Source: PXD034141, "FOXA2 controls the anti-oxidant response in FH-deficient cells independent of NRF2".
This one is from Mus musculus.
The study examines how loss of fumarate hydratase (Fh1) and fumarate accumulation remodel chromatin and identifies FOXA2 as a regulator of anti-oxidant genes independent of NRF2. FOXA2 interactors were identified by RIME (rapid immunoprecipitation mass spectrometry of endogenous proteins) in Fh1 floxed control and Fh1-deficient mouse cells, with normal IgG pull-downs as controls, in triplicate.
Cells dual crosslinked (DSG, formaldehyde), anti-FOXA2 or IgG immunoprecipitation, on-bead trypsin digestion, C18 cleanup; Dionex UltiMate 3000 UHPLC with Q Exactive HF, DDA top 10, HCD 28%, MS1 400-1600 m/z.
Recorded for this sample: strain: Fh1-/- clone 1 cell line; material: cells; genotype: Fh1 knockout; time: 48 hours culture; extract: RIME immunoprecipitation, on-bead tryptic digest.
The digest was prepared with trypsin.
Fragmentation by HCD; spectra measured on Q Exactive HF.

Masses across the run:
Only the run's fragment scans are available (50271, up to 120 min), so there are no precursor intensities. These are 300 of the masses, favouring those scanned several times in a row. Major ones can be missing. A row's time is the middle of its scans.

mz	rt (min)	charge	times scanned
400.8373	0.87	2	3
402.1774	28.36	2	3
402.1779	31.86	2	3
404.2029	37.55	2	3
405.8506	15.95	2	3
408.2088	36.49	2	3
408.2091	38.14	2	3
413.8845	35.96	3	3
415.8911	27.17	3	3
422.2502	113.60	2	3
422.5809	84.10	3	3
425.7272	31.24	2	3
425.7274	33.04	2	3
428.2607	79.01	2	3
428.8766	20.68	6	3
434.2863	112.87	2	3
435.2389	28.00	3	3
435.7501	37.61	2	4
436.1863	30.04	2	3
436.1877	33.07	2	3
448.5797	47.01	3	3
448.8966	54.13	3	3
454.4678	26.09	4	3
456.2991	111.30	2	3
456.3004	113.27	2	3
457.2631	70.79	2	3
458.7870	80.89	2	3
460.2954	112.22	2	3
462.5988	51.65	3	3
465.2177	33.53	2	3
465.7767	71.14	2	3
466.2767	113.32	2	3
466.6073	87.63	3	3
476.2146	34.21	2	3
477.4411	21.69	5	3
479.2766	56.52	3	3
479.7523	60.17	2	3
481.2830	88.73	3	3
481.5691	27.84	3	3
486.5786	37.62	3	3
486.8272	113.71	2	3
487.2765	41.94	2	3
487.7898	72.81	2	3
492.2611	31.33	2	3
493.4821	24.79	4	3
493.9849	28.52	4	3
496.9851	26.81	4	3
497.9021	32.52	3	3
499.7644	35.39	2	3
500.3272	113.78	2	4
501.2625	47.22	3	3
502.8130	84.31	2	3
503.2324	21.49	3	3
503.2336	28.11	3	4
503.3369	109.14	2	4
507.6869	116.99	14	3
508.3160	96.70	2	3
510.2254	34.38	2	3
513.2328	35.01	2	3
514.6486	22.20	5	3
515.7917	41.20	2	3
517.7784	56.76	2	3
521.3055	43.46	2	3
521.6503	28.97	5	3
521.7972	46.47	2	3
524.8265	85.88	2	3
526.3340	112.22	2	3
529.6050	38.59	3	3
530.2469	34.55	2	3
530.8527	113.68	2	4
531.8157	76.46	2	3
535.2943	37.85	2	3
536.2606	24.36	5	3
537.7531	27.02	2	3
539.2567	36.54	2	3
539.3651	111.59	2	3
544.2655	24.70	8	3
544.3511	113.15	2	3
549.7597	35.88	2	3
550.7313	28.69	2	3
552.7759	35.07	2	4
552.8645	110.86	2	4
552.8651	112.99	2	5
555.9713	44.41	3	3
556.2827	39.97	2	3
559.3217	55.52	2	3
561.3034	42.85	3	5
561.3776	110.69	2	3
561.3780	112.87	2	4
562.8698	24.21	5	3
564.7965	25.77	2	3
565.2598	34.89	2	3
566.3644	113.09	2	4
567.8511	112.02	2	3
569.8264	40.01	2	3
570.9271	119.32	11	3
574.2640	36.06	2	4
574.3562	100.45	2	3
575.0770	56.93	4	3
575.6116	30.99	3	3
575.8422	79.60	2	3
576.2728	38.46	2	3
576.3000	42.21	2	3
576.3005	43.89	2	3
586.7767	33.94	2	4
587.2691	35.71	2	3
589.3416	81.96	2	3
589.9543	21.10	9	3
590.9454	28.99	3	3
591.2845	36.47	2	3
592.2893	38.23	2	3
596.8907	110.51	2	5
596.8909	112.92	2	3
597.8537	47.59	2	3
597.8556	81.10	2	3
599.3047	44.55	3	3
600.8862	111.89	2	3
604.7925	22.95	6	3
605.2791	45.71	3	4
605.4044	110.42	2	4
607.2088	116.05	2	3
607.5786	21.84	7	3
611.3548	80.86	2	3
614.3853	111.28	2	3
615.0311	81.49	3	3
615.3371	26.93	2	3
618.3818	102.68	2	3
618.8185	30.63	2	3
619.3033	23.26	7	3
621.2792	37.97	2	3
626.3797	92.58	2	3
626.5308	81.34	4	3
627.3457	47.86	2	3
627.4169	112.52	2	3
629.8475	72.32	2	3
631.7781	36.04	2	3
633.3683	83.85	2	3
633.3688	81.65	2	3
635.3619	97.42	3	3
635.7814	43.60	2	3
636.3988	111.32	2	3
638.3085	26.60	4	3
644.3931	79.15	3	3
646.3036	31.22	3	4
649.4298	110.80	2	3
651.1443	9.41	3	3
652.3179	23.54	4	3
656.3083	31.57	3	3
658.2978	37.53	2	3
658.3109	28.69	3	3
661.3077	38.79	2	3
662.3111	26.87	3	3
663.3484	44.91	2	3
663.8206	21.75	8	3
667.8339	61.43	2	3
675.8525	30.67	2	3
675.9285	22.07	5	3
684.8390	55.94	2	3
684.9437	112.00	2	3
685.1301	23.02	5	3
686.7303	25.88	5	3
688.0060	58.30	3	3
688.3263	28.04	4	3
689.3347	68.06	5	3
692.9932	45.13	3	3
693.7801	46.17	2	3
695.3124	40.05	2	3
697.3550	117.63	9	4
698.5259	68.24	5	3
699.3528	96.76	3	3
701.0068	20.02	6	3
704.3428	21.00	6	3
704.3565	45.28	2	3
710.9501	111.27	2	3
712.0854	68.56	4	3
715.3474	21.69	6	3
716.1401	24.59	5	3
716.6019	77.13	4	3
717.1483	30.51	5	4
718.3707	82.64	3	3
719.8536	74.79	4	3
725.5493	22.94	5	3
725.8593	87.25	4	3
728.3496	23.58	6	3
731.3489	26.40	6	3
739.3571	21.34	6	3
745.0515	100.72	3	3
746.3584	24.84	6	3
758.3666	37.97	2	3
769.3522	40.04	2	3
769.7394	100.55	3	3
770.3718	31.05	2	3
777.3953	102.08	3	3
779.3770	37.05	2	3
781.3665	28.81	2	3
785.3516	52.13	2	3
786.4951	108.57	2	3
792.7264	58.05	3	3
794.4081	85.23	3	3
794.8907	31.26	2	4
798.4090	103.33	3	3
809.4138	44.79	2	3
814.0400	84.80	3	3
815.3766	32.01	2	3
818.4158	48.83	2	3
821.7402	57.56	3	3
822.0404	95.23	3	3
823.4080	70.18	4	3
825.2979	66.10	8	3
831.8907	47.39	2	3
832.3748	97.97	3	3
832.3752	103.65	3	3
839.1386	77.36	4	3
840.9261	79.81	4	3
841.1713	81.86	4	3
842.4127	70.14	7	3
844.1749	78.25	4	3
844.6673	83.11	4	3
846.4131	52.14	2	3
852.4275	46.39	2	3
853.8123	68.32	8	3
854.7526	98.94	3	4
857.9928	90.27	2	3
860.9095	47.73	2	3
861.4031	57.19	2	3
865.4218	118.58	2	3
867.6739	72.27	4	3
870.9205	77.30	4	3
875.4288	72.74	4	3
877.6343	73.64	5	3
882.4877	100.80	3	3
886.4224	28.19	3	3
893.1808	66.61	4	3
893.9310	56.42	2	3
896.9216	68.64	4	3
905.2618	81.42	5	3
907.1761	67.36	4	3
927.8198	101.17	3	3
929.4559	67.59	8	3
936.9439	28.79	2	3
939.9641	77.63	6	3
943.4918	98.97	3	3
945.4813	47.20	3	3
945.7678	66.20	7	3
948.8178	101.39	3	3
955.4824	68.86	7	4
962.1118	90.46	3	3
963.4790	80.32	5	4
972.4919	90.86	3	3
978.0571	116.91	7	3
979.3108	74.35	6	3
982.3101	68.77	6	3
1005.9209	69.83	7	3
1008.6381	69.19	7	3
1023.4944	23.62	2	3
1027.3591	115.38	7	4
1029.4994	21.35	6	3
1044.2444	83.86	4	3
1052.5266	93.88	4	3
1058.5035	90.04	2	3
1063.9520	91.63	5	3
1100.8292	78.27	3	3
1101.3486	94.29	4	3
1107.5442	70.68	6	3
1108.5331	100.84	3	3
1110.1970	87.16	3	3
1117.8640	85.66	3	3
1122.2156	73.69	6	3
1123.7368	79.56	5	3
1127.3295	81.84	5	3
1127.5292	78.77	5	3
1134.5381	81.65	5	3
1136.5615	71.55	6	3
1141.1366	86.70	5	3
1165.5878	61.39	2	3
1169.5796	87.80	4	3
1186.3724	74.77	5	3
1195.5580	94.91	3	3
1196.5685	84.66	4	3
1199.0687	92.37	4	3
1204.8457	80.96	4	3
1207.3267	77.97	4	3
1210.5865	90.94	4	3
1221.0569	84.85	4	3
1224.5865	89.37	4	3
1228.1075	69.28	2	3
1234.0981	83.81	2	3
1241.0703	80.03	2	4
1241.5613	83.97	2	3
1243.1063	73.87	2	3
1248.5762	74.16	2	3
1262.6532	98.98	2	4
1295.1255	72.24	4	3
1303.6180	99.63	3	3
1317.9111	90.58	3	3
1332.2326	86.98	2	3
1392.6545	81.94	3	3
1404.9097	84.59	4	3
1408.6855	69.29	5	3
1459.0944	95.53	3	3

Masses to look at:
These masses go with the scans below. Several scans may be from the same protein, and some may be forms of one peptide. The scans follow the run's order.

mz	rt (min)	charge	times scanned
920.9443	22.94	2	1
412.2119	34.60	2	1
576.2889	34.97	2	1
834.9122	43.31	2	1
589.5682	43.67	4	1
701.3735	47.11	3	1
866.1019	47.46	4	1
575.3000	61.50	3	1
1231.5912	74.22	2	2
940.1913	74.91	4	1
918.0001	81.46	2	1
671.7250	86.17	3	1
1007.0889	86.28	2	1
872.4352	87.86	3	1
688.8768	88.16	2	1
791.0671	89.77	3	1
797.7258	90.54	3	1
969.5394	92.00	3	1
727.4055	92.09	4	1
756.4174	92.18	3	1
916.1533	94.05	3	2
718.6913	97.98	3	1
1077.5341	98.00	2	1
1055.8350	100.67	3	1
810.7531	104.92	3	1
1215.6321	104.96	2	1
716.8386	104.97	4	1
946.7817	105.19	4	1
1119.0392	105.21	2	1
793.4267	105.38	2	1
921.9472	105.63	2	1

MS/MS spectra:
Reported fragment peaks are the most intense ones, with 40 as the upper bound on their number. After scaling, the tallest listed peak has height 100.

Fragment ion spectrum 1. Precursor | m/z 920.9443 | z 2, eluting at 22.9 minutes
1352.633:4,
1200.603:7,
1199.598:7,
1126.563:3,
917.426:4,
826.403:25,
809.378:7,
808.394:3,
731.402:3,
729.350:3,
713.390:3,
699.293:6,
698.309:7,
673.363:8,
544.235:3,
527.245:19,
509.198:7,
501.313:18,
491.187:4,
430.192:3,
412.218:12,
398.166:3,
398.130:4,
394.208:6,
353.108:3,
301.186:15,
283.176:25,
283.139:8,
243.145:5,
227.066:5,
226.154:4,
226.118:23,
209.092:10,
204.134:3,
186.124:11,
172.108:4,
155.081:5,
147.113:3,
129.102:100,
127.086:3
Rank 1: QPGVM[Oxidation]GFPGPKGANGEPGK
Chance of being right: 0.75
Lower-ranked matches: other (prob. 0.25)
Protein: Collagen alpha-1(II) chain (Col2a1, P28481), if the peptide is right
Peak annotations:
- 129.102: y1-H2O+
- 147.113: y1+
- 186.124: y2-H2O+
- 204.134: y2+
- 209.092: b2-NH3+
- 226.118: b2+
- 283.139: b3+
- 283.176: y3-H2O+
- 301.186: y3+
- 398.166: internal NGEP
- 412.218: y4-H2O+
- 729.350: y8+
- 808.394: y17++

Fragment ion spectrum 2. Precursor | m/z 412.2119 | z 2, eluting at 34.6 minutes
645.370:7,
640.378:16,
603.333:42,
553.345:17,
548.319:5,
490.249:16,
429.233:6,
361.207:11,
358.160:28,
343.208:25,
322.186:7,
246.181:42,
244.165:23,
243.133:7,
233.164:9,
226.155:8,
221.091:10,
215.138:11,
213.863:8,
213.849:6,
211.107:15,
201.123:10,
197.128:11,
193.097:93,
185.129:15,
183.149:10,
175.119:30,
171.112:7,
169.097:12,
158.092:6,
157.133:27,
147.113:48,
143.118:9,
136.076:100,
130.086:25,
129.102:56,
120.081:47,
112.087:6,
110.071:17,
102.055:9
Rank 1: GYLEDVK
Chance of being right: 0.95
Lower-ranked matches: none
Protein: Epiplakin (Eppk1, Q8R0W0)
Peak annotations:
- 102.055: Imm-E
- 129.102: y1-H2O+
- 130.086: y1-NH3+
- 136.076: Imm-Y
- 147.113: y1+
- 193.097: a2+
- 215.138: internal LE-CO
- 221.091: b2+
- 243.133: internal LE
- 246.181: y2+
- 358.160: internal LED
- 361.207: y3+
- 490.249: y4+
- 603.333: y5+

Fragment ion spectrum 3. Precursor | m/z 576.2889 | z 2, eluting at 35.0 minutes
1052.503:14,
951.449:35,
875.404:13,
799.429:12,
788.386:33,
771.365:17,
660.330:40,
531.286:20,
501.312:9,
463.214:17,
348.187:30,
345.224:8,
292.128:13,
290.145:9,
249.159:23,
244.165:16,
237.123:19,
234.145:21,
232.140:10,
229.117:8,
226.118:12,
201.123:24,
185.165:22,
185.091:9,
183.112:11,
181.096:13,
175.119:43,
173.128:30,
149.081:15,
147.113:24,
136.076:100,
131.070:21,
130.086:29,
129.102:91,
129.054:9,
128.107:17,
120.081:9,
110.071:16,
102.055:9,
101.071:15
Rank 1: VTYQELQDR
Chance of being right: 0.99
Lower-ranked matches: none
Protein: Epiplakin (Eppk1, Q8R0W0)
Peak annotations:
- 101.071: Imm-Q
- 102.055: Imm-E
- 136.076: Imm-Y
- 173.128: a2+
- 175.119: y1+
- 183.112: b2-H2O+
- 201.123: b2+
- 290.145: y2+
- 292.128: internal YQ
- 531.286: y4+
- 660.330: y5+
- 771.365: y6-NH3+
- 788.386: y6+
- 951.449: y7+
- 1052.503: y8+

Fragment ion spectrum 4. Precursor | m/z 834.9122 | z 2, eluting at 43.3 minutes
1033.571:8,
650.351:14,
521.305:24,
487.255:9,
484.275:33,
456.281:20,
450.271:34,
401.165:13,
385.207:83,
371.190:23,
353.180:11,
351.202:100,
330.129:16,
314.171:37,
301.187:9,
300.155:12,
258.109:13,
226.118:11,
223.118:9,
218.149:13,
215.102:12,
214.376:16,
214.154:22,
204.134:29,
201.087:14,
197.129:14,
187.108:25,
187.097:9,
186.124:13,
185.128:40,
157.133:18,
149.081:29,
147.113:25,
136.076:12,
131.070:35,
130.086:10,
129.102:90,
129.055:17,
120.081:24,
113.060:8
Rank 1: unidentified

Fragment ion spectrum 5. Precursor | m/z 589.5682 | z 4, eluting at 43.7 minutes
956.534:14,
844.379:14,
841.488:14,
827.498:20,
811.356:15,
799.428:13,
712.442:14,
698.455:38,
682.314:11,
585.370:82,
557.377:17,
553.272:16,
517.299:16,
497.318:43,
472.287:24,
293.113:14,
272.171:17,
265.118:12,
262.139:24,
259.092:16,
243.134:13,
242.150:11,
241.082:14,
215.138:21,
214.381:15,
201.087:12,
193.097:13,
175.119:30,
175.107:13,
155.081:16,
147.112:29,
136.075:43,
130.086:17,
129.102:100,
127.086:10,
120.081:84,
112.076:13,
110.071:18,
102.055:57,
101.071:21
Rank 1: RLTTIIEEAEETQESKPKPR
Chance of being right: 0.99
Lower-ranked matches: none
Protein: Epiplakin (Eppk1, Q8R0W0)
Peak annotations:
- 101.071: Imm-Q
- 102.055: Imm-E
- 127.086: b2-NH3++
- 175.119: y1+
- 272.171: y2+
- 472.287: b4+
- 497.318: y4+
- 553.272: y14+++
- 557.377: a5+
- 585.370: b5+
- 698.455: b6+
- 712.442: y6+
- 827.498: b7+
- 841.488: y7+
- 956.534: b8+

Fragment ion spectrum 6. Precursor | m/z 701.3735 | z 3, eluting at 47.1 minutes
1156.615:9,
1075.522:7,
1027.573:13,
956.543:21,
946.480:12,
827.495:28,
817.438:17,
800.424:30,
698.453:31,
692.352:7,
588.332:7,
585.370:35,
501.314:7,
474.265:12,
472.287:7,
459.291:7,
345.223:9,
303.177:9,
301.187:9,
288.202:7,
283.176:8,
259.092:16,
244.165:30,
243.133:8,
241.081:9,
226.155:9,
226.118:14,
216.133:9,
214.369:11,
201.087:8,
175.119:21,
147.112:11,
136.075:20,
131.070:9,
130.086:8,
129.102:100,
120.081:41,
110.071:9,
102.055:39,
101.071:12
Relative to scan 5, the neutral mass is about 253.15 Da lighter. Shared peaks include scan 5's b4+, b5+, b6+, b7+ and b8+. Moved by the same mass: scan 5's y4+ to 244.165 (y2+ here), y6+ to 459.291 (y4+ here), y7+ to 588.332 (y5+ here).
Rank 1: RLTTIIEEAEETQESKPK
Chance of being right: 0.99
Lower-ranked matches: none
Protein: Epiplakin (Eppk1, Q8R0W0)
Peak annotations:
- 101.071: Imm-Q
- 102.055: Imm-E
- 129.102: y1-H2O+
- 130.086: y1-NH3+
- 147.112: y1+
- 201.087: internal EA
- 216.133: internal SK
- 226.155: y2-H2O+
- 241.081: internal EE-H2O
- 243.133: internal IE
- 244.165: y2+
- 259.092: internal EE
- 459.291: y4+
- 472.287: b4+
- 585.370: b5+
- 588.332: y5+
- 698.453: b6+
- 817.438: y7+
- 827.495: b7+
- 946.480: y8+
- 956.543: b8+
- 1027.573: b9+
- 1075.522: y9+
- 1156.615: b10+

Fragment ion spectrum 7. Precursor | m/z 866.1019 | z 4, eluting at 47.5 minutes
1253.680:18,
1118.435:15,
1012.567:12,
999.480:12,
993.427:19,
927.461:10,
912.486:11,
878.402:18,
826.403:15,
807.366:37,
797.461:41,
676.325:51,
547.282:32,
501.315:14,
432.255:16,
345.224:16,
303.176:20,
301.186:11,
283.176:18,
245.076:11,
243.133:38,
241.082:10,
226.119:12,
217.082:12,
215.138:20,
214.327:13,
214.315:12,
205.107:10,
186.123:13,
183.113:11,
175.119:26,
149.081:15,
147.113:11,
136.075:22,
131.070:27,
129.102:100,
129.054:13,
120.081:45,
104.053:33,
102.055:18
Rank 1: EEEDGNKVEEEDGTKGEDEDMTDAMEDASVR at M+2
Chance of being right: 0.40
Lower-ranked matches: EEEDGN[Deamidated]KVEEEDGTKGEDEDMTDAMEDASVR at M+1 (prob. 0.15); other (prob. 0.45)
Protein: RRP12-like protein (Rrp12, Q6P5B0), if the peptide is right
Peak annotations under the best match:
- 102.055: a1+
- 104.053: Imm-M
- 175.119: y1+
- 241.082: b2-H2O+
- 432.255: y4+
- 547.282: y5+
- 676.325: y6+
- 807.366: y7+
- 878.402: y8+
- 993.427: y9+

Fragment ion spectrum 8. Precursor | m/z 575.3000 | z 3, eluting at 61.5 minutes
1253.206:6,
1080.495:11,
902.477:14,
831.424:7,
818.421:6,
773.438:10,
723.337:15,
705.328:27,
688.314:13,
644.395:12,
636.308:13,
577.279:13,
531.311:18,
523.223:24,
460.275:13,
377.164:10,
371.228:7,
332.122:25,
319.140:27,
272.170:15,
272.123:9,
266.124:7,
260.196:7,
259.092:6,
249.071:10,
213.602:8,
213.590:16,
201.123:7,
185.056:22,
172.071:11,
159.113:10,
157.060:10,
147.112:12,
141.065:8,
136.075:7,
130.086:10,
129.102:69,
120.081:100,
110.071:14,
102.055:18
Rank 1: HQEGALSVEELAAELK
Chance of being right: 0.99
Lower-ranked matches: none
Protein: Epiplakin (Eppk1, Q8R0W0)
Peak annotations:
- 102.055: Imm-E
- 110.071: Imm-H
- 129.102: y1-H2O+
- 130.086: y1-NH3+
- 147.112: y1+
- 260.196: y2+
- 266.124: b2+
- 272.123: internal AAE
- 371.228: y3-H2O+
- 460.275: y4+
- 523.223: b5+
- 531.311: y5+
- 636.308: b6+
- 644.395: y6+
- 705.328: b7-H2O+
- 723.337: b7+
- 773.438: y7+
- 902.477: y8+
- 1080.495: b10+

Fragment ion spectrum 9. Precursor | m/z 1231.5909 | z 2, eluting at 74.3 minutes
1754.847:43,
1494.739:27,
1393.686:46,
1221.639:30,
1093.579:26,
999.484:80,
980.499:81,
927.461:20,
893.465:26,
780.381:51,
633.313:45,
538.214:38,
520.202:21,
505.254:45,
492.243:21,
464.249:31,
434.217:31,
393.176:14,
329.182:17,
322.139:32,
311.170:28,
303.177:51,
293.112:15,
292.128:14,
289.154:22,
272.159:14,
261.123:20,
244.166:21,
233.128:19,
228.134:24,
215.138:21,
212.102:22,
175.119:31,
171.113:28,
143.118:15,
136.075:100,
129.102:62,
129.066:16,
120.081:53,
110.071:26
Rank 1: AVTGYTDPYTGDQISLFQAMQR
Chance of being right: 0.99
Lower-ranked matches: none
Protein: Epiplakin (Eppk1, Q8R0W0)
Peak annotations:
- 120.081: Imm-F
- 136.075: Imm-Y
- 143.118: a2+
- 171.113: b2+
- 175.119: y1+
- 233.128: internal PY-CO
- 244.166: a3+
- 261.123: internal PY
- 272.159: b3+
- 303.177: y2+
- 311.170: b4-H2O+
- 322.139: internal TGY
- 329.182: b4+
- 434.217: y3+
- 464.249: a5+
- 492.243: b5+
- 505.254: y4+
- 633.313: y5+
- 780.381: y6+
- 893.465: y7+
- 980.499: y8+
- 1093.579: y9+
- 1221.639: y10+
- 1393.686: y12+
- 1494.739: y13+
- 1754.847: y15+

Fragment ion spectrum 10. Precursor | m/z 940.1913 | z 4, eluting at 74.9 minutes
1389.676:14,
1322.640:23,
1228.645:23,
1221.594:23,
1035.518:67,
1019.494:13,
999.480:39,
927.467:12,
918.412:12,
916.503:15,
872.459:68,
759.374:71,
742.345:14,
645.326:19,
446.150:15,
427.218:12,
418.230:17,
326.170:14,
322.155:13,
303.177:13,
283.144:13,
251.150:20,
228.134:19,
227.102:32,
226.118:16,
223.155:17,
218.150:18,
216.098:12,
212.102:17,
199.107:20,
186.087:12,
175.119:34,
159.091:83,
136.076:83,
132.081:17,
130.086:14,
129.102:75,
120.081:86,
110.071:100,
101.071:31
Rank 1: unidentified

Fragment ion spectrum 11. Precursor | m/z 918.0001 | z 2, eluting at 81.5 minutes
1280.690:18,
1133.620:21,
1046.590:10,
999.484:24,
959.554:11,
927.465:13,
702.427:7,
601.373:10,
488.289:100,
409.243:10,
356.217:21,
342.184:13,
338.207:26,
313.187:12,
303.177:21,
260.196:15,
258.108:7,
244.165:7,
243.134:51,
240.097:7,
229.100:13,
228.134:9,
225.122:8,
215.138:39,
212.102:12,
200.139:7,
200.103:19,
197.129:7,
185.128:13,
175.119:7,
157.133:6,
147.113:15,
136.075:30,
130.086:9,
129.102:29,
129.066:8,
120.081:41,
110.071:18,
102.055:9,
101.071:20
Rank 1: ELLAQFSSGSLTLPMLK
Chance of being right: 0.99
Lower-ranked matches: none
Protein: Epiplakin (Eppk1, Q8R0W0)
Peak annotations:
- 101.071: Imm-Q
- 102.055: a1+
- 120.081: Imm-F
- 129.102: y1-H2O+
- 130.086: y1-NH3+
- 147.113: y1+
- 157.133: internal LA-CO
- 185.128: internal LA
- 200.103: internal AQ
- 215.138: a2+
- 225.122: b2-H2O+
- 229.100: internal PM
- 243.134: b2+
- 260.196: y2+
- 313.187: internal LAQ
- 338.207: b3-H2O+
- 342.184: internal LPM
- 356.217: b3+
- 409.243: b4-H2O+
- 488.289: y4+
- 601.373: y5+
- 702.427: y6+
- 959.554: y9+
- 1046.590: y10+
- 1133.620: y11+
- 1280.690: y12+

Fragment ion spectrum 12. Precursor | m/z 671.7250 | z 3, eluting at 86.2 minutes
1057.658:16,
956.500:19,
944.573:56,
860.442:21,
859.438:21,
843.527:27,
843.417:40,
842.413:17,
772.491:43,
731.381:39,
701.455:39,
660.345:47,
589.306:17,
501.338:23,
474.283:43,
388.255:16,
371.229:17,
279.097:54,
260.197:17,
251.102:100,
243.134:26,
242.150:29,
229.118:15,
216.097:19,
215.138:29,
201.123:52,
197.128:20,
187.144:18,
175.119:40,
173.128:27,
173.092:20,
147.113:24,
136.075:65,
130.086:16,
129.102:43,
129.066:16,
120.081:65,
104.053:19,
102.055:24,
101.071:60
Rank 1: VSQSEALQILTAASILQIK
Chance of being right: 0.99
Lower-ranked matches: none
Protein: Zinc finger and BTB domain-containing protein 20 (Zbtb20, Q8K0L9)
Peak annotations:
- 101.071: Imm-Q
- 102.055: Imm-E
- 129.102: y1-H2O+
- 130.086: y1-NH3+
- 147.113: y1+
- 260.197: y2+
- 371.229: y3-NH3+
- 388.255: y3+
- 501.338: y4+
- 701.455: y6+
- 772.491: y7+
- 843.417: b8+
- 843.527: y8+
- 944.573: y9+
- 956.500: b9+
- 1057.658: y10+
Probably mixed in: DYLETLMASQQAADWIR, charge 3, m/z 670.99; its peaks: y1+ 175.119, b2+ 279.097, y3+ 474.283, y4+ 589.306, y5+ 660.345, y6+ 731.381, y7+ 859.438

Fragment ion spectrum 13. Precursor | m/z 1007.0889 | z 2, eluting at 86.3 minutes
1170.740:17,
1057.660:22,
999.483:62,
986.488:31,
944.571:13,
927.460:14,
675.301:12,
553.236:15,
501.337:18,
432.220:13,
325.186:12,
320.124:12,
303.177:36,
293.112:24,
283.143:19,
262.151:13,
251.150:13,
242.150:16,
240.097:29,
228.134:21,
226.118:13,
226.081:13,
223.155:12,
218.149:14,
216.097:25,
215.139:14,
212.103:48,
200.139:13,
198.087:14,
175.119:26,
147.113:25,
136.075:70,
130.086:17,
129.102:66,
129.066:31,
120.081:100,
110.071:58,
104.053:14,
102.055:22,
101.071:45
Same neutral mass as scan 12, in a different charge state and at about the same time. The peaks in common include scan 12's y1+, y4+, y9+ and y10+.
Rank 1: VSQSEALQILTAASILQIK
Chance of being right: 0.85
Lower-ranked matches: other (prob. 0.15)
Protein: Zinc finger and BTB domain-containing protein 20 (Zbtb20, Q8K0L9)
Peak annotations:
- 101.071: Imm-Q
- 102.055: Imm-E
- 129.102: y1-H2O+
- 130.086: y1-NH3+
- 147.113: y1+
- 501.337: y4+
- 944.571: y9+
- 1057.660: y10+
- 1170.740: y11+

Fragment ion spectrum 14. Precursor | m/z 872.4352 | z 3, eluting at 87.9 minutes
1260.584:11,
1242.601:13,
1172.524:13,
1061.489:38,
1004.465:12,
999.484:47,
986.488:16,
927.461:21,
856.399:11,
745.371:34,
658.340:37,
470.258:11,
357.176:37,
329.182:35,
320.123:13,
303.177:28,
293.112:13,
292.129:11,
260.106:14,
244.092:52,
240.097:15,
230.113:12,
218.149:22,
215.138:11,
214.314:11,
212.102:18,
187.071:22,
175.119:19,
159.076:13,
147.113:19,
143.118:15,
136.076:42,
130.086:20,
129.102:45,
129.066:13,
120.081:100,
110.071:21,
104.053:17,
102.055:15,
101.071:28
Rank 1: DAGIITQETLEALAQGMQSPDEVAK
Chance of being right: 0.99
Lower-ranked matches: none
Protein: Epiplakin (Eppk1, Q8R0W0)
Peak annotations:
- 101.071: Imm-Q
- 102.055: Imm-E
- 104.053: Imm-M
- 129.066: internal AG
- 129.102: y1-H2O+
- 130.086: y1-NH3+
- 147.113: y1+
- 159.076: a2+
- 187.071: b2+
- 212.102: internal TQ-H2O
- 215.138: internal IT
- 218.149: y2+
- 230.113: internal TQ
- 244.092: b3+
- 260.106: internal MQ
- 329.182: a4+
- 357.176: b4+
- 470.258: b5+
- 658.340: y6+
- 745.371: y7+
- 856.399: y8-NH3+
- 1004.465: y9+
- 1061.489: y10+
- 1172.524: y11-NH3+
- 1260.584: y12+

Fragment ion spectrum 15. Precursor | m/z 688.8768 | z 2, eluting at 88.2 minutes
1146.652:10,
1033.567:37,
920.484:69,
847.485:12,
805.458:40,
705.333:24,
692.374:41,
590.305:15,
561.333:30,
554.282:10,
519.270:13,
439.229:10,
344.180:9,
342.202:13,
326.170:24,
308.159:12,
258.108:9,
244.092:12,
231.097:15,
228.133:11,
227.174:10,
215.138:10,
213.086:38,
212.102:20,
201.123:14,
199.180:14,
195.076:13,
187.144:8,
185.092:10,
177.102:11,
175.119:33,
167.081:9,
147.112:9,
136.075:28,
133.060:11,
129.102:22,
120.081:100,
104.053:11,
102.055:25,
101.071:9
Rank 1: ETLLDLMSTVVR
Chance of being right: 0.99
Lower-ranked matches: none
Protein: Nucleolar pre-ribosomal-associated protein 1 (Urb1, Q571H0)
Peak annotations:
- 102.055: a1+
- 104.053: Imm-M
- 175.119: y1+
- 187.144: internal TL-CO
- 199.180: internal LL-CO
- 201.123: internal TV
- 213.086: b2-H2O+
- 215.138: internal TL
- 227.174: internal LL
- 231.097: b2+
- 326.170: b3-H2O+
- 342.202: internal LLD
- 344.180: b3+
- 554.282: b5-H2O+
- 561.333: y5+
- 692.374: y6+
- 805.458: y7+
- 920.484: y8+
- 1033.567: y9+
- 1146.652: y10+

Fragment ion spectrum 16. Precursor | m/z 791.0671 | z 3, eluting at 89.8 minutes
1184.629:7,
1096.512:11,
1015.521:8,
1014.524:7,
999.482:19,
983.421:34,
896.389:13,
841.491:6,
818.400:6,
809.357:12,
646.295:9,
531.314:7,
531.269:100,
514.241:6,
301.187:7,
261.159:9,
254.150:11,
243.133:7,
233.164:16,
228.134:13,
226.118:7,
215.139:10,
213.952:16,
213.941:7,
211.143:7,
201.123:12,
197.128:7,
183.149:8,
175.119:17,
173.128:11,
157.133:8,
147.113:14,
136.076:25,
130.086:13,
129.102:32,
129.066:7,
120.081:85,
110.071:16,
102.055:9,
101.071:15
Rank 1: FLDSNALGLTVAALSSYDPQMR at M+2
Chance of being right: 0.90
Lower-ranked matches: none
Protein: Nucleolar pre-ribosomal-associated protein 1 (Urb1, Q571H0)
Peak annotations:
- 101.071: Imm-Q
- 120.081: Imm-F
- 136.076: Imm-Y
- 173.128: internal TV-CO
- 175.119: y1+
- 197.128: internal LT-H2O
- 201.123: internal TV
- 215.139: internal LT
- 226.118: internal PQ
- 233.164: a2+
- 261.159: b2+
- 514.241: y4-NH3+
- 531.269: y4+
- 646.295: y5+
- 809.357: y6+
- 818.400: b8+
- 896.389: y7+
- 983.421: y8+
- 1014.524: b10-H2O+
- 1015.521: b10-H2O+ M+1
- 1096.512: y9+
- 1184.629: b12-H2O+

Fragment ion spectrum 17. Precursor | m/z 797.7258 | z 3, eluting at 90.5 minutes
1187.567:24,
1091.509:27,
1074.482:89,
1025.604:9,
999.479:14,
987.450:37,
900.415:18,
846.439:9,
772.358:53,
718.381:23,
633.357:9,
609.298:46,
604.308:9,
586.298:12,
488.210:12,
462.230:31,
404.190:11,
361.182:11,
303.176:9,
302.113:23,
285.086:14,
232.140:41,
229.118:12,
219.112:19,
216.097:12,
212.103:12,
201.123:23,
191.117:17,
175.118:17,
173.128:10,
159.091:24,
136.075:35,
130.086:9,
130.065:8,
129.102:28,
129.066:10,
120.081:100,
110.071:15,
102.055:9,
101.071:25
Rank 1: FAGQTVSVWDLLSSQYFTEGR
Chance of being right: 0.99
Lower-ranked matches: none
Protein: Epiplakin (Eppk1, Q8R0W0)
Peak annotations:
- 101.071: Imm-Q
- 102.055: Imm-E
- 120.081: Imm-F
- 129.066: internal AG
- 136.075: Imm-Y
- 159.091: Imm-W
- 173.128: internal TV-CO
- 175.118: y1+
- 191.117: a2+
- 201.123: internal TV
- 216.097: internal SQ
- 219.112: b2+
- 229.118: internal DL
- 232.140: y2+
- 302.113: internal WD
- 361.182: y3+
- 404.190: b4+
- 462.230: y4+
- 488.210: b5-NH3+
- 586.298: b6-H2O+
- 604.308: b6+
- 609.298: y5+
- 772.358: y6+
- 900.415: y7+
- 987.450: y8+
- 1074.482: y9+
- 1091.509: b10+
- 1187.567: y10+

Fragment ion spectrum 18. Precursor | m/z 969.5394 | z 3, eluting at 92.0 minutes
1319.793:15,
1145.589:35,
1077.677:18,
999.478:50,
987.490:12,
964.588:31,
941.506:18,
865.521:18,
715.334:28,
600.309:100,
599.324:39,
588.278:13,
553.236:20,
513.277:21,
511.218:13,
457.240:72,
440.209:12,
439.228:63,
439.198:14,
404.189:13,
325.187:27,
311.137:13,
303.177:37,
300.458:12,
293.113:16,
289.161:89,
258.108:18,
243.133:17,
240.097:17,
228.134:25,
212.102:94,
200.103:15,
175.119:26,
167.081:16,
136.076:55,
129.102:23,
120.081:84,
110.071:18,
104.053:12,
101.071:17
Rank 1: GVLRPGTALVLLEAQAATGFIIDPVN[Deamidated]NR
Chance of being right: 0.85
Lower-ranked matches: other (prob. 0.15)
Protein: Epiplakin (Eppk1, Q8R0W0)
Peak annotations:
- 101.071: Imm-Q
- 120.081: Imm-F
- 129.102: a2+
- 175.119: y1+
- 200.103: internal AQ
- 243.133: internal LE
- 289.161: y2+
- 404.189: y3+
- 600.309: y5+
- 715.334: y6+
- 865.521: b9+
- 941.506: y8+
- 964.588: b10+
- 1077.677: b11+
- 1145.589: y10+
- 1319.793: b13+

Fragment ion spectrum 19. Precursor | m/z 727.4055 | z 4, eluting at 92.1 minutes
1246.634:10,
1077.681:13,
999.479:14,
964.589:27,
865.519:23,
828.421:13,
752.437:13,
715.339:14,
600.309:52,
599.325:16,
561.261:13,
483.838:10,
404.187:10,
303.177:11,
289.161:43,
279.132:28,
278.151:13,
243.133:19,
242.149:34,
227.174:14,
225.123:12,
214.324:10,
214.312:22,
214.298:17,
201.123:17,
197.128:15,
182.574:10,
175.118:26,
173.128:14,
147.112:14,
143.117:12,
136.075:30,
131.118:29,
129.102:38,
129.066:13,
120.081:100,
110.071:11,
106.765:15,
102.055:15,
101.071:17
Same neutral mass as scan 18, at another charge and at about the same time. The peaks in common include that scan's b9+, b10+, b11+, y1+, y2+, y3+, y5+ and y6+.
Rank 1: GVLRPGTALVLLEAQAATGFIIDPVN[Deamidated]NR
Chance of being right: 0.85
Lower-ranked matches: other (prob. 0.15)
Protein: Epiplakin (Eppk1, Q8R0W0)
Peak annotations:
- 101.071: Imm-Q
- 102.055: Imm-E
- 120.081: Imm-F
- 129.102: a2+
- 175.118: y1+
- 197.128: internal PV
- 225.123: internal LE-H2O
- 227.174: internal LL
- 243.133: internal LE
- 289.161: y2+
- 404.187: y3+
- 600.309: y5+
- 715.339: y6+
- 752.437: b8+
- 828.421: y7+
- 865.519: b9+
- 964.589: b10+
- 1077.681: b11+
- 1246.634: y11+

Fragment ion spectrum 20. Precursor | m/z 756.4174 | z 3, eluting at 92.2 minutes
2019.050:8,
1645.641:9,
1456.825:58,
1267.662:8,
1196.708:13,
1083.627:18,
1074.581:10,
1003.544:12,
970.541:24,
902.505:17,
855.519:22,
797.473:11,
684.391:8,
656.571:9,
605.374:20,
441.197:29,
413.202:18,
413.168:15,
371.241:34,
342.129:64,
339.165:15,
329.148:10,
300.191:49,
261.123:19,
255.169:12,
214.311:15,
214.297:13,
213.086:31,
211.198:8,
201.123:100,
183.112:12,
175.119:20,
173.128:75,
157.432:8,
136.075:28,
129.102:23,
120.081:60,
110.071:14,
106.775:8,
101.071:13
Rank 1: SLVAPDEVPYLLDLHLFLGR
Chance of being right: 0.90
Lower-ranked matches: none
Protein: ATP-dependent RNA helicase DDX54 (Ddx54, Q8K4L0)
Peak annotations:
- 110.071: Imm-H
- 120.081: Imm-F
- 136.075: Imm-Y
- 173.128: a2+
- 175.119: y1+
- 183.112: b2-H2O+
- 201.123: b2+
- 213.086: internal PD
- 261.123: internal PY
- 300.191: b3+
- 342.129: internal PDE
- 413.168: internal APDE
- 441.197: internal PDEV
- 605.374: y5+
- 855.519: y7+
- 970.541: y8+
- 1083.627: y9+
- 1196.708: y10+
- 1456.825: y12+

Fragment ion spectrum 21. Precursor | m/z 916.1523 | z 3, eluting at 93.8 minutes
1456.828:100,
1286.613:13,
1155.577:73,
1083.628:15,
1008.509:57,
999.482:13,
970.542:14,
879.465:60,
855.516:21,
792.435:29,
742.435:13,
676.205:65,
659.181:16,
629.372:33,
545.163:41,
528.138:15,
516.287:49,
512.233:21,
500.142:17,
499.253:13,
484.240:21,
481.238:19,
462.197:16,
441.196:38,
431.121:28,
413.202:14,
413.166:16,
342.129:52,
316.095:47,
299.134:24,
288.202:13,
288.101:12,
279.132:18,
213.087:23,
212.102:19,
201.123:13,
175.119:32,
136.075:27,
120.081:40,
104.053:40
Compared with scan 20, the neutral mass is about 479.20 Da heavier. Recurring here: scan 20's y1+, y7+, y8+, y9+ and y12+.
Rank 1: SGTAYSLVAPDEVPYLLDLHLFLGR
Chance of being right: 0.90
Lower-ranked matches: none
Protein: ATP-dependent RNA helicase DDX54 (Ddx54, Q8K4L0)
Peak annotations:
- 120.081: Imm-F
- 136.075: Imm-Y
- 175.119: y1+
- 299.134: b4-H2O+
- 342.129: internal PDE
- 413.166: internal APDE
- 441.196: internal PDEV
- 462.197: b5-H2O+
- 742.435: y6+
- 855.516: y7+
- 970.542: y8+
- 1083.628: y9+
- 1456.828: y12+

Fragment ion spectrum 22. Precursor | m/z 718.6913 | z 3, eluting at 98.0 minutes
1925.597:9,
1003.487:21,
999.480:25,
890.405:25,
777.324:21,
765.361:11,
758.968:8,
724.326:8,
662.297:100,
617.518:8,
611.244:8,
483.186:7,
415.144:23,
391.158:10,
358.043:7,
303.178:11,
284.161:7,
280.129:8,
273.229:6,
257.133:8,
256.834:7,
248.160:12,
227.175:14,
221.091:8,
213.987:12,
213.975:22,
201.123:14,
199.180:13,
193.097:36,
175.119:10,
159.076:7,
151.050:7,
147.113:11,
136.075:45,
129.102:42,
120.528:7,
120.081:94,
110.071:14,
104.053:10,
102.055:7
Rank 1: GYFDQILNSILLDPSDDTK
Chance of being right: 0.99
Lower-ranked matches: none
Protein: Epiplakin (Eppk1, Q8R0W0)
Peak annotations:
- 120.081: Imm-F
- 129.102: y1-H2O+
- 136.075: Imm-Y
- 147.113: y1+
- 193.097: a2+
- 199.180: internal IL-CO
- 201.123: internal SI
- 221.091: b2+
- 227.175: internal IL
- 248.160: y2+
- 391.158: internal FDQ
- 415.144: internal DPSD
- 483.186: b4+
- 611.244: b5+
- 662.297: y6+
- 724.326: b6+
- 777.324: y7+
- 890.405: y8+
- 1003.487: y9+

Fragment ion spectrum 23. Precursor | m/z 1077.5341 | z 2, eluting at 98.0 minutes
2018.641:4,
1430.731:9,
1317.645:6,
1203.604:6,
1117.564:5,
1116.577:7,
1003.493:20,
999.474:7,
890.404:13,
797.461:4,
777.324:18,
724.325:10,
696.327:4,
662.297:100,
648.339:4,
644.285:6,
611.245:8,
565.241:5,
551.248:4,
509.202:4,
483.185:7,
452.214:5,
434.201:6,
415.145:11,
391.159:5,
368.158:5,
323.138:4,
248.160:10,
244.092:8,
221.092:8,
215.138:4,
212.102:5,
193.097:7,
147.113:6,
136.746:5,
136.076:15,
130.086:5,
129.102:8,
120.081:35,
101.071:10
The same neutral mass as scan 22, in a different charge state and at about the same time. Shared peaks include scan 22's b5+, b6+, y1+, y2+, y6+, y7+, y8+ and y9+.
Rank 1: GYFDQILNSILLDPSDDTK
Chance of being right: 0.99
Lower-ranked matches: none
Protein: Epiplakin (Eppk1, Q8R0W0)
Peak annotations:
- 101.071: Imm-Q
- 120.081: Imm-F
- 129.102: y1-H2O+
- 130.086: y1-NH3+
- 136.076: Imm-Y
- 147.113: y1+
- 193.097: a2+
- 221.092: b2+
- 244.092: internal DQ
- 248.160: y2+
- 368.158: b3+
- 391.159: internal FDQ
- 415.145: internal DPSD
- 483.185: b4+
- 565.241: y5+
- 611.245: b5+
- 644.285: y6-H2O+
- 662.297: y6+
- 724.325: b6+
- 777.324: y7+
- 890.404: y8+
- 1003.493: y9+
- 1116.577: y10+
- 1203.604: y11+
- 1317.645: y12+
- 1430.731: y13+

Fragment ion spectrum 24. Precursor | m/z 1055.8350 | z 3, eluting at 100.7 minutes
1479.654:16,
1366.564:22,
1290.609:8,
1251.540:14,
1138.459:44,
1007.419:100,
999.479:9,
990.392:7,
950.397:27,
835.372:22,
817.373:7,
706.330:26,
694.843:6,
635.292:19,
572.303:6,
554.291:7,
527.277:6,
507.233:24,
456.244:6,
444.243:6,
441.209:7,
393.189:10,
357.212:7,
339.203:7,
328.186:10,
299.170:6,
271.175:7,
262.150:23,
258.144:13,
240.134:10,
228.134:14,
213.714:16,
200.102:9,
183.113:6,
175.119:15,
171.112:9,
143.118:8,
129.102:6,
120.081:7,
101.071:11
Rank 1: GLSVSGAGGAFEQQVAGAVLDLMGDEAQNMSR
Chance of being right: 0.99
Lower-ranked matches: none
Protein: ATP-dependent RNA helicase DDX54 (Ddx54, Q8K4L0)
Peak annotations:
- 101.071: Imm-Q
- 120.081: Imm-F
- 143.118: a2+
- 171.112: b2+
- 175.119: y1+
- 200.102: internal AQ
- 228.134: internal QV
- 240.134: b3-H2O+
- 258.144: b3+
- 262.150: y2+
- 299.170: internal QVA
- 328.186: internal VLD
- 339.203: b4-H2O+
- 357.212: b4+
- 393.189: y3+
- 444.243: b5+
- 507.233: y4+
- 554.291: b7-H2O+
- 572.303: b7+
- 635.292: y5+
- 706.330: y6+
- 835.372: y7+
- 950.397: y8+
- 990.392: y9-NH3+
- 1007.419: y9+
- 1138.459: y10+
- 1251.540: y11+
- 1366.564: y12+
- 1479.654: y13+

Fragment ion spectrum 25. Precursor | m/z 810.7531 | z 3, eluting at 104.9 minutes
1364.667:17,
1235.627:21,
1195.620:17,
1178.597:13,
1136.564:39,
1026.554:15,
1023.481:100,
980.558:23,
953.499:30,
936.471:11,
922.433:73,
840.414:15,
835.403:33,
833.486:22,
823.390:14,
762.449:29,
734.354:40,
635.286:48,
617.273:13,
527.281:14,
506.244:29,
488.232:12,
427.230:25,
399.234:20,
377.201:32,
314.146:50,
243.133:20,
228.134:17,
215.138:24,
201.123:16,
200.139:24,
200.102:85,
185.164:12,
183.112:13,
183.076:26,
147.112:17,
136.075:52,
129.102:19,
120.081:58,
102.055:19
Rank 1: AQNIGLENLLEVITSTVEETEK
Chance of being right: 0.99
Lower-ranked matches: none
Protein: Epiplakin (Eppk1, Q8R0W0)
Peak annotations:
- 102.055: Imm-E
- 129.102: y1-H2O+
- 147.112: y1+
- 183.076: b2-NH3+
- 183.112: internal TV-H2O
- 200.102: b2+
- 200.139: internal NI-CO
- 201.123: internal TV
- 215.138: internal IT
- 228.134: internal NI
- 243.133: internal LE
- 314.146: b3+
- 377.201: y3+
- 399.234: a4+
- 427.230: b4+
- 488.232: y4-H2O+
- 506.244: y4+
- 617.273: y5-H2O+
- 635.286: y5+
- 734.354: y6+
- 823.390: b8-NH3+
- 835.403: y7+
- 840.414: b8+
- 922.433: y8+
- 936.471: b9-NH3+
- 953.499: b9+
- 1023.481: y9+
- 1136.564: y10+
- 1178.597: b11-NH3+
- 1195.620: b11+
- 1235.627: y11+
- 1364.667: y12+

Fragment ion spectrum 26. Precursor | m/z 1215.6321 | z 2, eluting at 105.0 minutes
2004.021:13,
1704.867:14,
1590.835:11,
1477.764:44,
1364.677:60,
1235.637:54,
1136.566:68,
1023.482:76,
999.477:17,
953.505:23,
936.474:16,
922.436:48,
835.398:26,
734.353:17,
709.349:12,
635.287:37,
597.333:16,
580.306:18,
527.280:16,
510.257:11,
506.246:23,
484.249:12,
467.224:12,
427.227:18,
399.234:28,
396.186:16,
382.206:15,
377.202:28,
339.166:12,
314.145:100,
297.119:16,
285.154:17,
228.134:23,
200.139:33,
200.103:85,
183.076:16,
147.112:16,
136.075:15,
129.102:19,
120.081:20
The same neutral mass as scan 25, at another charge and at about the same time. Shared peaks include that scan's y5+, y6+, y7+, y8+, y9+, y10+, y11+ and y12+.
Rank 1: AQNIGLENLLEVITSTVEETEK
Chance of being right: 0.99
Lower-ranked matches: none
Protein: Epiplakin (Eppk1, Q8R0W0)
Peak annotations:
- 129.102: y1-H2O+
- 147.112: y1+
- 183.076: b2-NH3+
- 200.103: b2+
- 200.139: internal NI-CO
- 228.134: internal NI
- 285.154: internal NIG
- 297.119: b3-NH3+
- 314.145: b3+
- 377.202: y3+
- 399.234: a4+
- 427.227: b4+
- 467.224: b5-NH3+
- 484.249: b5+
- 506.246: y4+
- 580.306: b6-NH3+
- 597.333: b6+
- 635.287: y5+
- 709.349: b7-NH3+
- 734.353: y6+
- 835.398: y7+
- 922.436: y8+
- 936.474: b9-NH3+
- 953.505: b9+
- 1023.482: y9+
- 1136.566: y10+
- 1235.637: y11+
- 1364.677: y12+
- 1477.764: y13+
- 1590.835: y14+
- 1704.867: y15+
- 2004.021: y18+

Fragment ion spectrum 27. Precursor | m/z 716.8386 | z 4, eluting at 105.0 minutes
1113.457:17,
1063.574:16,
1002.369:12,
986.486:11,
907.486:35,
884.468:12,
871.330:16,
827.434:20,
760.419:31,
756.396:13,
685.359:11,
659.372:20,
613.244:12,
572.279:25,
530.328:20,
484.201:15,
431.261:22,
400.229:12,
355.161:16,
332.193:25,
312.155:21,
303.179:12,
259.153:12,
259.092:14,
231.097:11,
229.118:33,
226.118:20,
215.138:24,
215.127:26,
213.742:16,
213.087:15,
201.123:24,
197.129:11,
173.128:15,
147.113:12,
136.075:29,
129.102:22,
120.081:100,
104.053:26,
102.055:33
Rank 1: ELPQEEEEEMVETVEGVFTEVVGQK
Chance of being right: 0.90
Lower-ranked matches: none
Protein: ATP-dependent RNA helicase DDX54 (Ddx54, Q8K4L0)
Peak annotations:
- 102.055: a1+
- 104.053: Imm-M
- 120.081: Imm-F
- 129.102: y1-H2O+
- 147.113: y1+
- 173.128: internal TV-CO
- 201.123: internal TV
- 215.138: a2+
- 226.118: internal PQ
- 229.118: internal VE
- 259.092: internal EE
- 332.193: y3+
- 355.161: internal PQE
- 431.261: y4+
- 484.201: internal PQEE
- 530.328: y5+
- 613.244: internal PQEEE
- 659.372: y6+
- 760.419: y7+
- 907.486: y8+
- 1063.574: y10+
- 1113.457: b9+
Probably mixed in: ETYEVLLSFIQAALGDQPR, charge 3, m/z 717.37; its peaks: b2+ 231.097, y3+ 400.229, y5+ 572.279, y6+ 685.359, y7+ 756.396, y8+ 827.434

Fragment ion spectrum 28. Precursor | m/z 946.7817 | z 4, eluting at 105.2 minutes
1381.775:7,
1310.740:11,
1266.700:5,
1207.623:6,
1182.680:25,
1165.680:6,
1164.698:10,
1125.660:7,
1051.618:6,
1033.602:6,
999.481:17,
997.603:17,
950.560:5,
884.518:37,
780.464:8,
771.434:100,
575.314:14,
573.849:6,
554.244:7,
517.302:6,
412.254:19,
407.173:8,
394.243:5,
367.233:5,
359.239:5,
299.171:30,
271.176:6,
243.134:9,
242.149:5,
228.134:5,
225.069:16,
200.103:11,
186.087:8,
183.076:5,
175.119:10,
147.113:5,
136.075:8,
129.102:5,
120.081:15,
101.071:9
Rank 1: QGLLPTGLGLTLLEAQAATGGLVDLAQGQLLPVSEALR
Chance of being right: 0.90
Lower-ranked matches: none
Protein: Epiplakin (Eppk1, Q8R0W0)
Peak annotations:
- 101.071: a1+
- 175.119: y1+
- 186.087: b2+
- 200.103: internal AQ
- 228.134: internal GLG
- 242.149: internal QL
- 243.134: internal LE
- 271.176: a3+
- 299.171: b3+
- 359.239: y3+
- 394.243: b4-H2O+
- 412.254: b4+
- 575.314: y5+
- 771.434: y7+
- 780.464: b8+
- 884.518: y8+
- 950.560: b10+
- 997.603: y9+
- 1033.602: b11-H2O+
- 1051.618: b11+
- 1125.660: y10+
- 1164.698: b12+
- 1182.680: y11+
- 1310.740: y12+
- 1381.775: y13+

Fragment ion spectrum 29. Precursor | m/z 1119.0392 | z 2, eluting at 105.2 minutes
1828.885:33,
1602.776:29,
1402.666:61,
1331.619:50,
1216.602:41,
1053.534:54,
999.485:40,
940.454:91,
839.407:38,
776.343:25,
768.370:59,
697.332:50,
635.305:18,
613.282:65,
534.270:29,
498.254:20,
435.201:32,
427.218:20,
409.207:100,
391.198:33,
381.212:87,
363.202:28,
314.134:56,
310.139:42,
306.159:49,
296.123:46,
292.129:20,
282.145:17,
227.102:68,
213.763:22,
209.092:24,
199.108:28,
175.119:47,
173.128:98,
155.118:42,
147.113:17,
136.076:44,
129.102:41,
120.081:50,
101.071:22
Rank 1: [Gln->pyro-Glu]-QPTVPESLADYITAAYVEMR
Chance of being right: 0.99
Lower-ranked matches: none
Protein: DNA replication licensing factor MCM7 (Mcm7, Q61881)
Peak annotations:
- 101.071: Imm-Q
- 136.076: Imm-Y
- 175.119: y1+
- 199.108: internal PT
- 209.092: b2+
- 227.102: internal PE
- 282.145: a3+
- 292.129: b3-H2O+
- 296.123: internal PES-H2O
- 306.159: y2+
- 310.139: b3+
- 314.134: internal PES
- 381.212: a4+
- 391.198: b4-H2O+
- 409.207: b4+
- 427.218: internal TVPE
- 435.201: y3+
- 498.254: internal PESLA
- 534.270: y4+
- 613.282: internal PESLAD
- 635.305: b6+
- 697.332: y5+
- 768.370: y6+
- 839.407: y7+
- 940.454: y8+
- 1053.534: y9+
- 1216.602: y10+
- 1331.619: y11+
- 1402.666: y12+
- 1602.776: y14+
- 1828.885: y16+

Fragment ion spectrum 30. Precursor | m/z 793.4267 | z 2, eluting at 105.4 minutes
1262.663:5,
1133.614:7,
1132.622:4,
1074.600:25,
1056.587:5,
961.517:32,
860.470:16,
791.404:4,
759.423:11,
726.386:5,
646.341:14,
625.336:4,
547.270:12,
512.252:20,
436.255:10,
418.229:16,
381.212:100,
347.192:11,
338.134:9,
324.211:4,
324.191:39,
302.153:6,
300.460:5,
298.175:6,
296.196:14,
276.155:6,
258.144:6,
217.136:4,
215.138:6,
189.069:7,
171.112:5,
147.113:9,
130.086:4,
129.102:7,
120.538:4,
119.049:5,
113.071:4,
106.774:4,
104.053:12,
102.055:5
Rank 1: [Gln->pyro-Glu]-QVIGMLTTLVEAAEK
Chance of being right: 0.99
Lower-ranked matches: none
Protein: Epiplakin (Eppk1, Q8R0W0)
Peak annotations:
- 102.055: Imm-E
- 104.053: Imm-M
- 129.102: y1-H2O+
- 130.086: y1-NH3+
- 147.113: y1+
- 171.112: internal IG
- 189.069: internal GM
- 215.138: internal LT
- 258.144: y2-H2O+
- 276.155: y2+
- 296.196: a3+
- 302.153: internal IGM
- 324.191: b3+
- 347.192: y3+
- 381.212: b4+
- 418.229: y4+
- 512.252: b5+
- 547.270: y5+
- 625.336: b6+
- 646.341: y6+
- 726.386: b7+
- 759.423: y7+
- 860.470: y8+
- 961.517: y9+
- 1056.587: y10-H2O+
- 1074.600: y10+
- 1262.663: y12+

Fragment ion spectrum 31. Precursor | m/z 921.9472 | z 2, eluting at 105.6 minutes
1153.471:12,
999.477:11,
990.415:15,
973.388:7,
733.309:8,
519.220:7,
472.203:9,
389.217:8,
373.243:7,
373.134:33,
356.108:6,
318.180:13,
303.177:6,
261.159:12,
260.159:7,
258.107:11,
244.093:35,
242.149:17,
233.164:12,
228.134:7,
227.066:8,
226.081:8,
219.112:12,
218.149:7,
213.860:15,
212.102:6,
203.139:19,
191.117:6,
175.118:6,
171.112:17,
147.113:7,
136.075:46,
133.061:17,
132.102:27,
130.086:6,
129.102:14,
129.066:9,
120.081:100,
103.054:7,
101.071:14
Rank 1: DQEVNFQEYVAFLGAL
Chance of being right: 0.99
Lower-ranked matches: none
Protein: Protein S100-A6 (S100a6, P14069)
Peak annotations:
- 101.071: Imm-Q
- 120.081: Imm-F
- 129.066: internal GA
- 132.102: y1+
- 136.075: Imm-Y
- 171.112: internal VA
- 191.117: internal AF-CO
- 203.139: y2+
- 219.112: internal AF
- 226.081: b2-H2O+
- 227.066: b2-NH3+
- 233.164: internal FL-CO
- 242.149: y3-H2O+
- 244.093: b2+
- 258.107: internal QE
- 260.159: y3+
- 261.159: internal FL
- 318.180: internal VAF
- 356.108: b3-NH3+
- 373.134: b3+
- 373.243: y4+
- 389.217: internal AFLG
- 472.203: b4+
- 519.220: internal NFQE
- 733.309: b6+
- 973.388: b8-NH3+
- 990.415: b8+
- 1153.471: b9+

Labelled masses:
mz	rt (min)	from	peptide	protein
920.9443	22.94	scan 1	QPGVM[Oxidation]GFPGPKGANGEPGK (uncertain)	Col2a1, if the peptide is right
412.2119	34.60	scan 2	GYLEDVK	Eppk1
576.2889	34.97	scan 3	VTYQELQDR	Eppk1
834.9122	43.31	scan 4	unlabelled	-
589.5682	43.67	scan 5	RLTTIIEEAEETQESKPKPR	Eppk1
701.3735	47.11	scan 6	RLTTIIEEAEETQESKPK	Eppk1
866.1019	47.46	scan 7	EEEDGNKVEEEDGTKGEDEDMTDAMEDASVR at M+2 (only a guess)	Rrp12, if the peptide is right
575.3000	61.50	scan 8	HQEGALSVEELAAELK	Eppk1
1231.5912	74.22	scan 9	AVTGYTDPYTGDQISLFQAMQR	Eppk1
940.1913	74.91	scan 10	unlabelled	-
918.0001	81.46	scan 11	ELLAQFSSGSLTLPMLK	Eppk1
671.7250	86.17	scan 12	VSQSEALQILTAASILQIK	Zbtb20
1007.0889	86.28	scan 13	VSQSEALQILTAASILQIK	Zbtb20
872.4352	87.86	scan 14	DAGIITQETLEALAQGMQSPDEVAK	Eppk1
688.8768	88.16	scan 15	ETLLDLMSTVVR	Urb1
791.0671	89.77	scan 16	FLDSNALGLTVAALSSYDPQMR at M+2	Urb1
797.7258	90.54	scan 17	FAGQTVSVWDLLSSQYFTEGR	Eppk1
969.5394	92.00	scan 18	GVLRPGTALVLLEAQAATGFIIDPVN[Deamidated]NR	Eppk1
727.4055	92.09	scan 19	GVLRPGTALVLLEAQAATGFIIDPVN[Deamidated]NR	Eppk1
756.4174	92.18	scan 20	SLVAPDEVPYLLDLHLFLGR	Ddx54
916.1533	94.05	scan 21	SGTAYSLVAPDEVPYLLDLHLFLGR	Ddx54
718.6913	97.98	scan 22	GYFDQILNSILLDPSDDTK	Eppk1
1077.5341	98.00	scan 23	GYFDQILNSILLDPSDDTK	Eppk1
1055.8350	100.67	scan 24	GLSVSGAGGAFEQQVAGAVLDLMGDEAQNMSR	Ddx54
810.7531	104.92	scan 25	AQNIGLENLLEVITSTVEETEK	Eppk1
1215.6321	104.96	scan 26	AQNIGLENLLEVITSTVEETEK	Eppk1
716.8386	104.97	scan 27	ELPQEEEEEMVETVEGVFTEVVGQK	Ddx54
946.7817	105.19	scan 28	QGLLPTGLGLTLLEAQAATGGLVDLAQGQLLPVSEALR	Eppk1
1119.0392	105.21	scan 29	[Gln->pyro-Glu]-QPTVPESLADYITAAYVEMR	Mcm7
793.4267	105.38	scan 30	[Gln->pyro-Glu]-QVIGMLTTLVEAAEK	Eppk1
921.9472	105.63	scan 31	DQEVNFQEYVAFLGAL	S100a6

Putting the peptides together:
- Scans 2, 3, 5, 6, 8, 9, 11, 14, 17, 18, 19, 22, 23, 25, 26, 28 and 30: 14 peptides of Epiplakin (Eppk1, Q8R0W0). These scans cover residues 70-107, 539-554, 755-773, 1168-1174, 1218-1242, 1508-1522, 1797-1817, 1827-1848, 2071-2079, 2260-2287, 2314-2335, 2552-2568 and 2570-2589 of its 6548 residues.
- Scans 15 and 16: 2 peptides of Nucleolar pre-ribosomal-associated protein 1 (Urb1, Q571H0). These scans cover residues 1501-1512 and 1661-1682 of its 2274 residues.
- Scans 20, 21, 24 and 27: 4 peptides of ATP-dependent RNA helicase DDX54 (Ddx54, Q8K4L0). These scans cover residues 434-458, 624-648 and 686-717 of its 874 residues.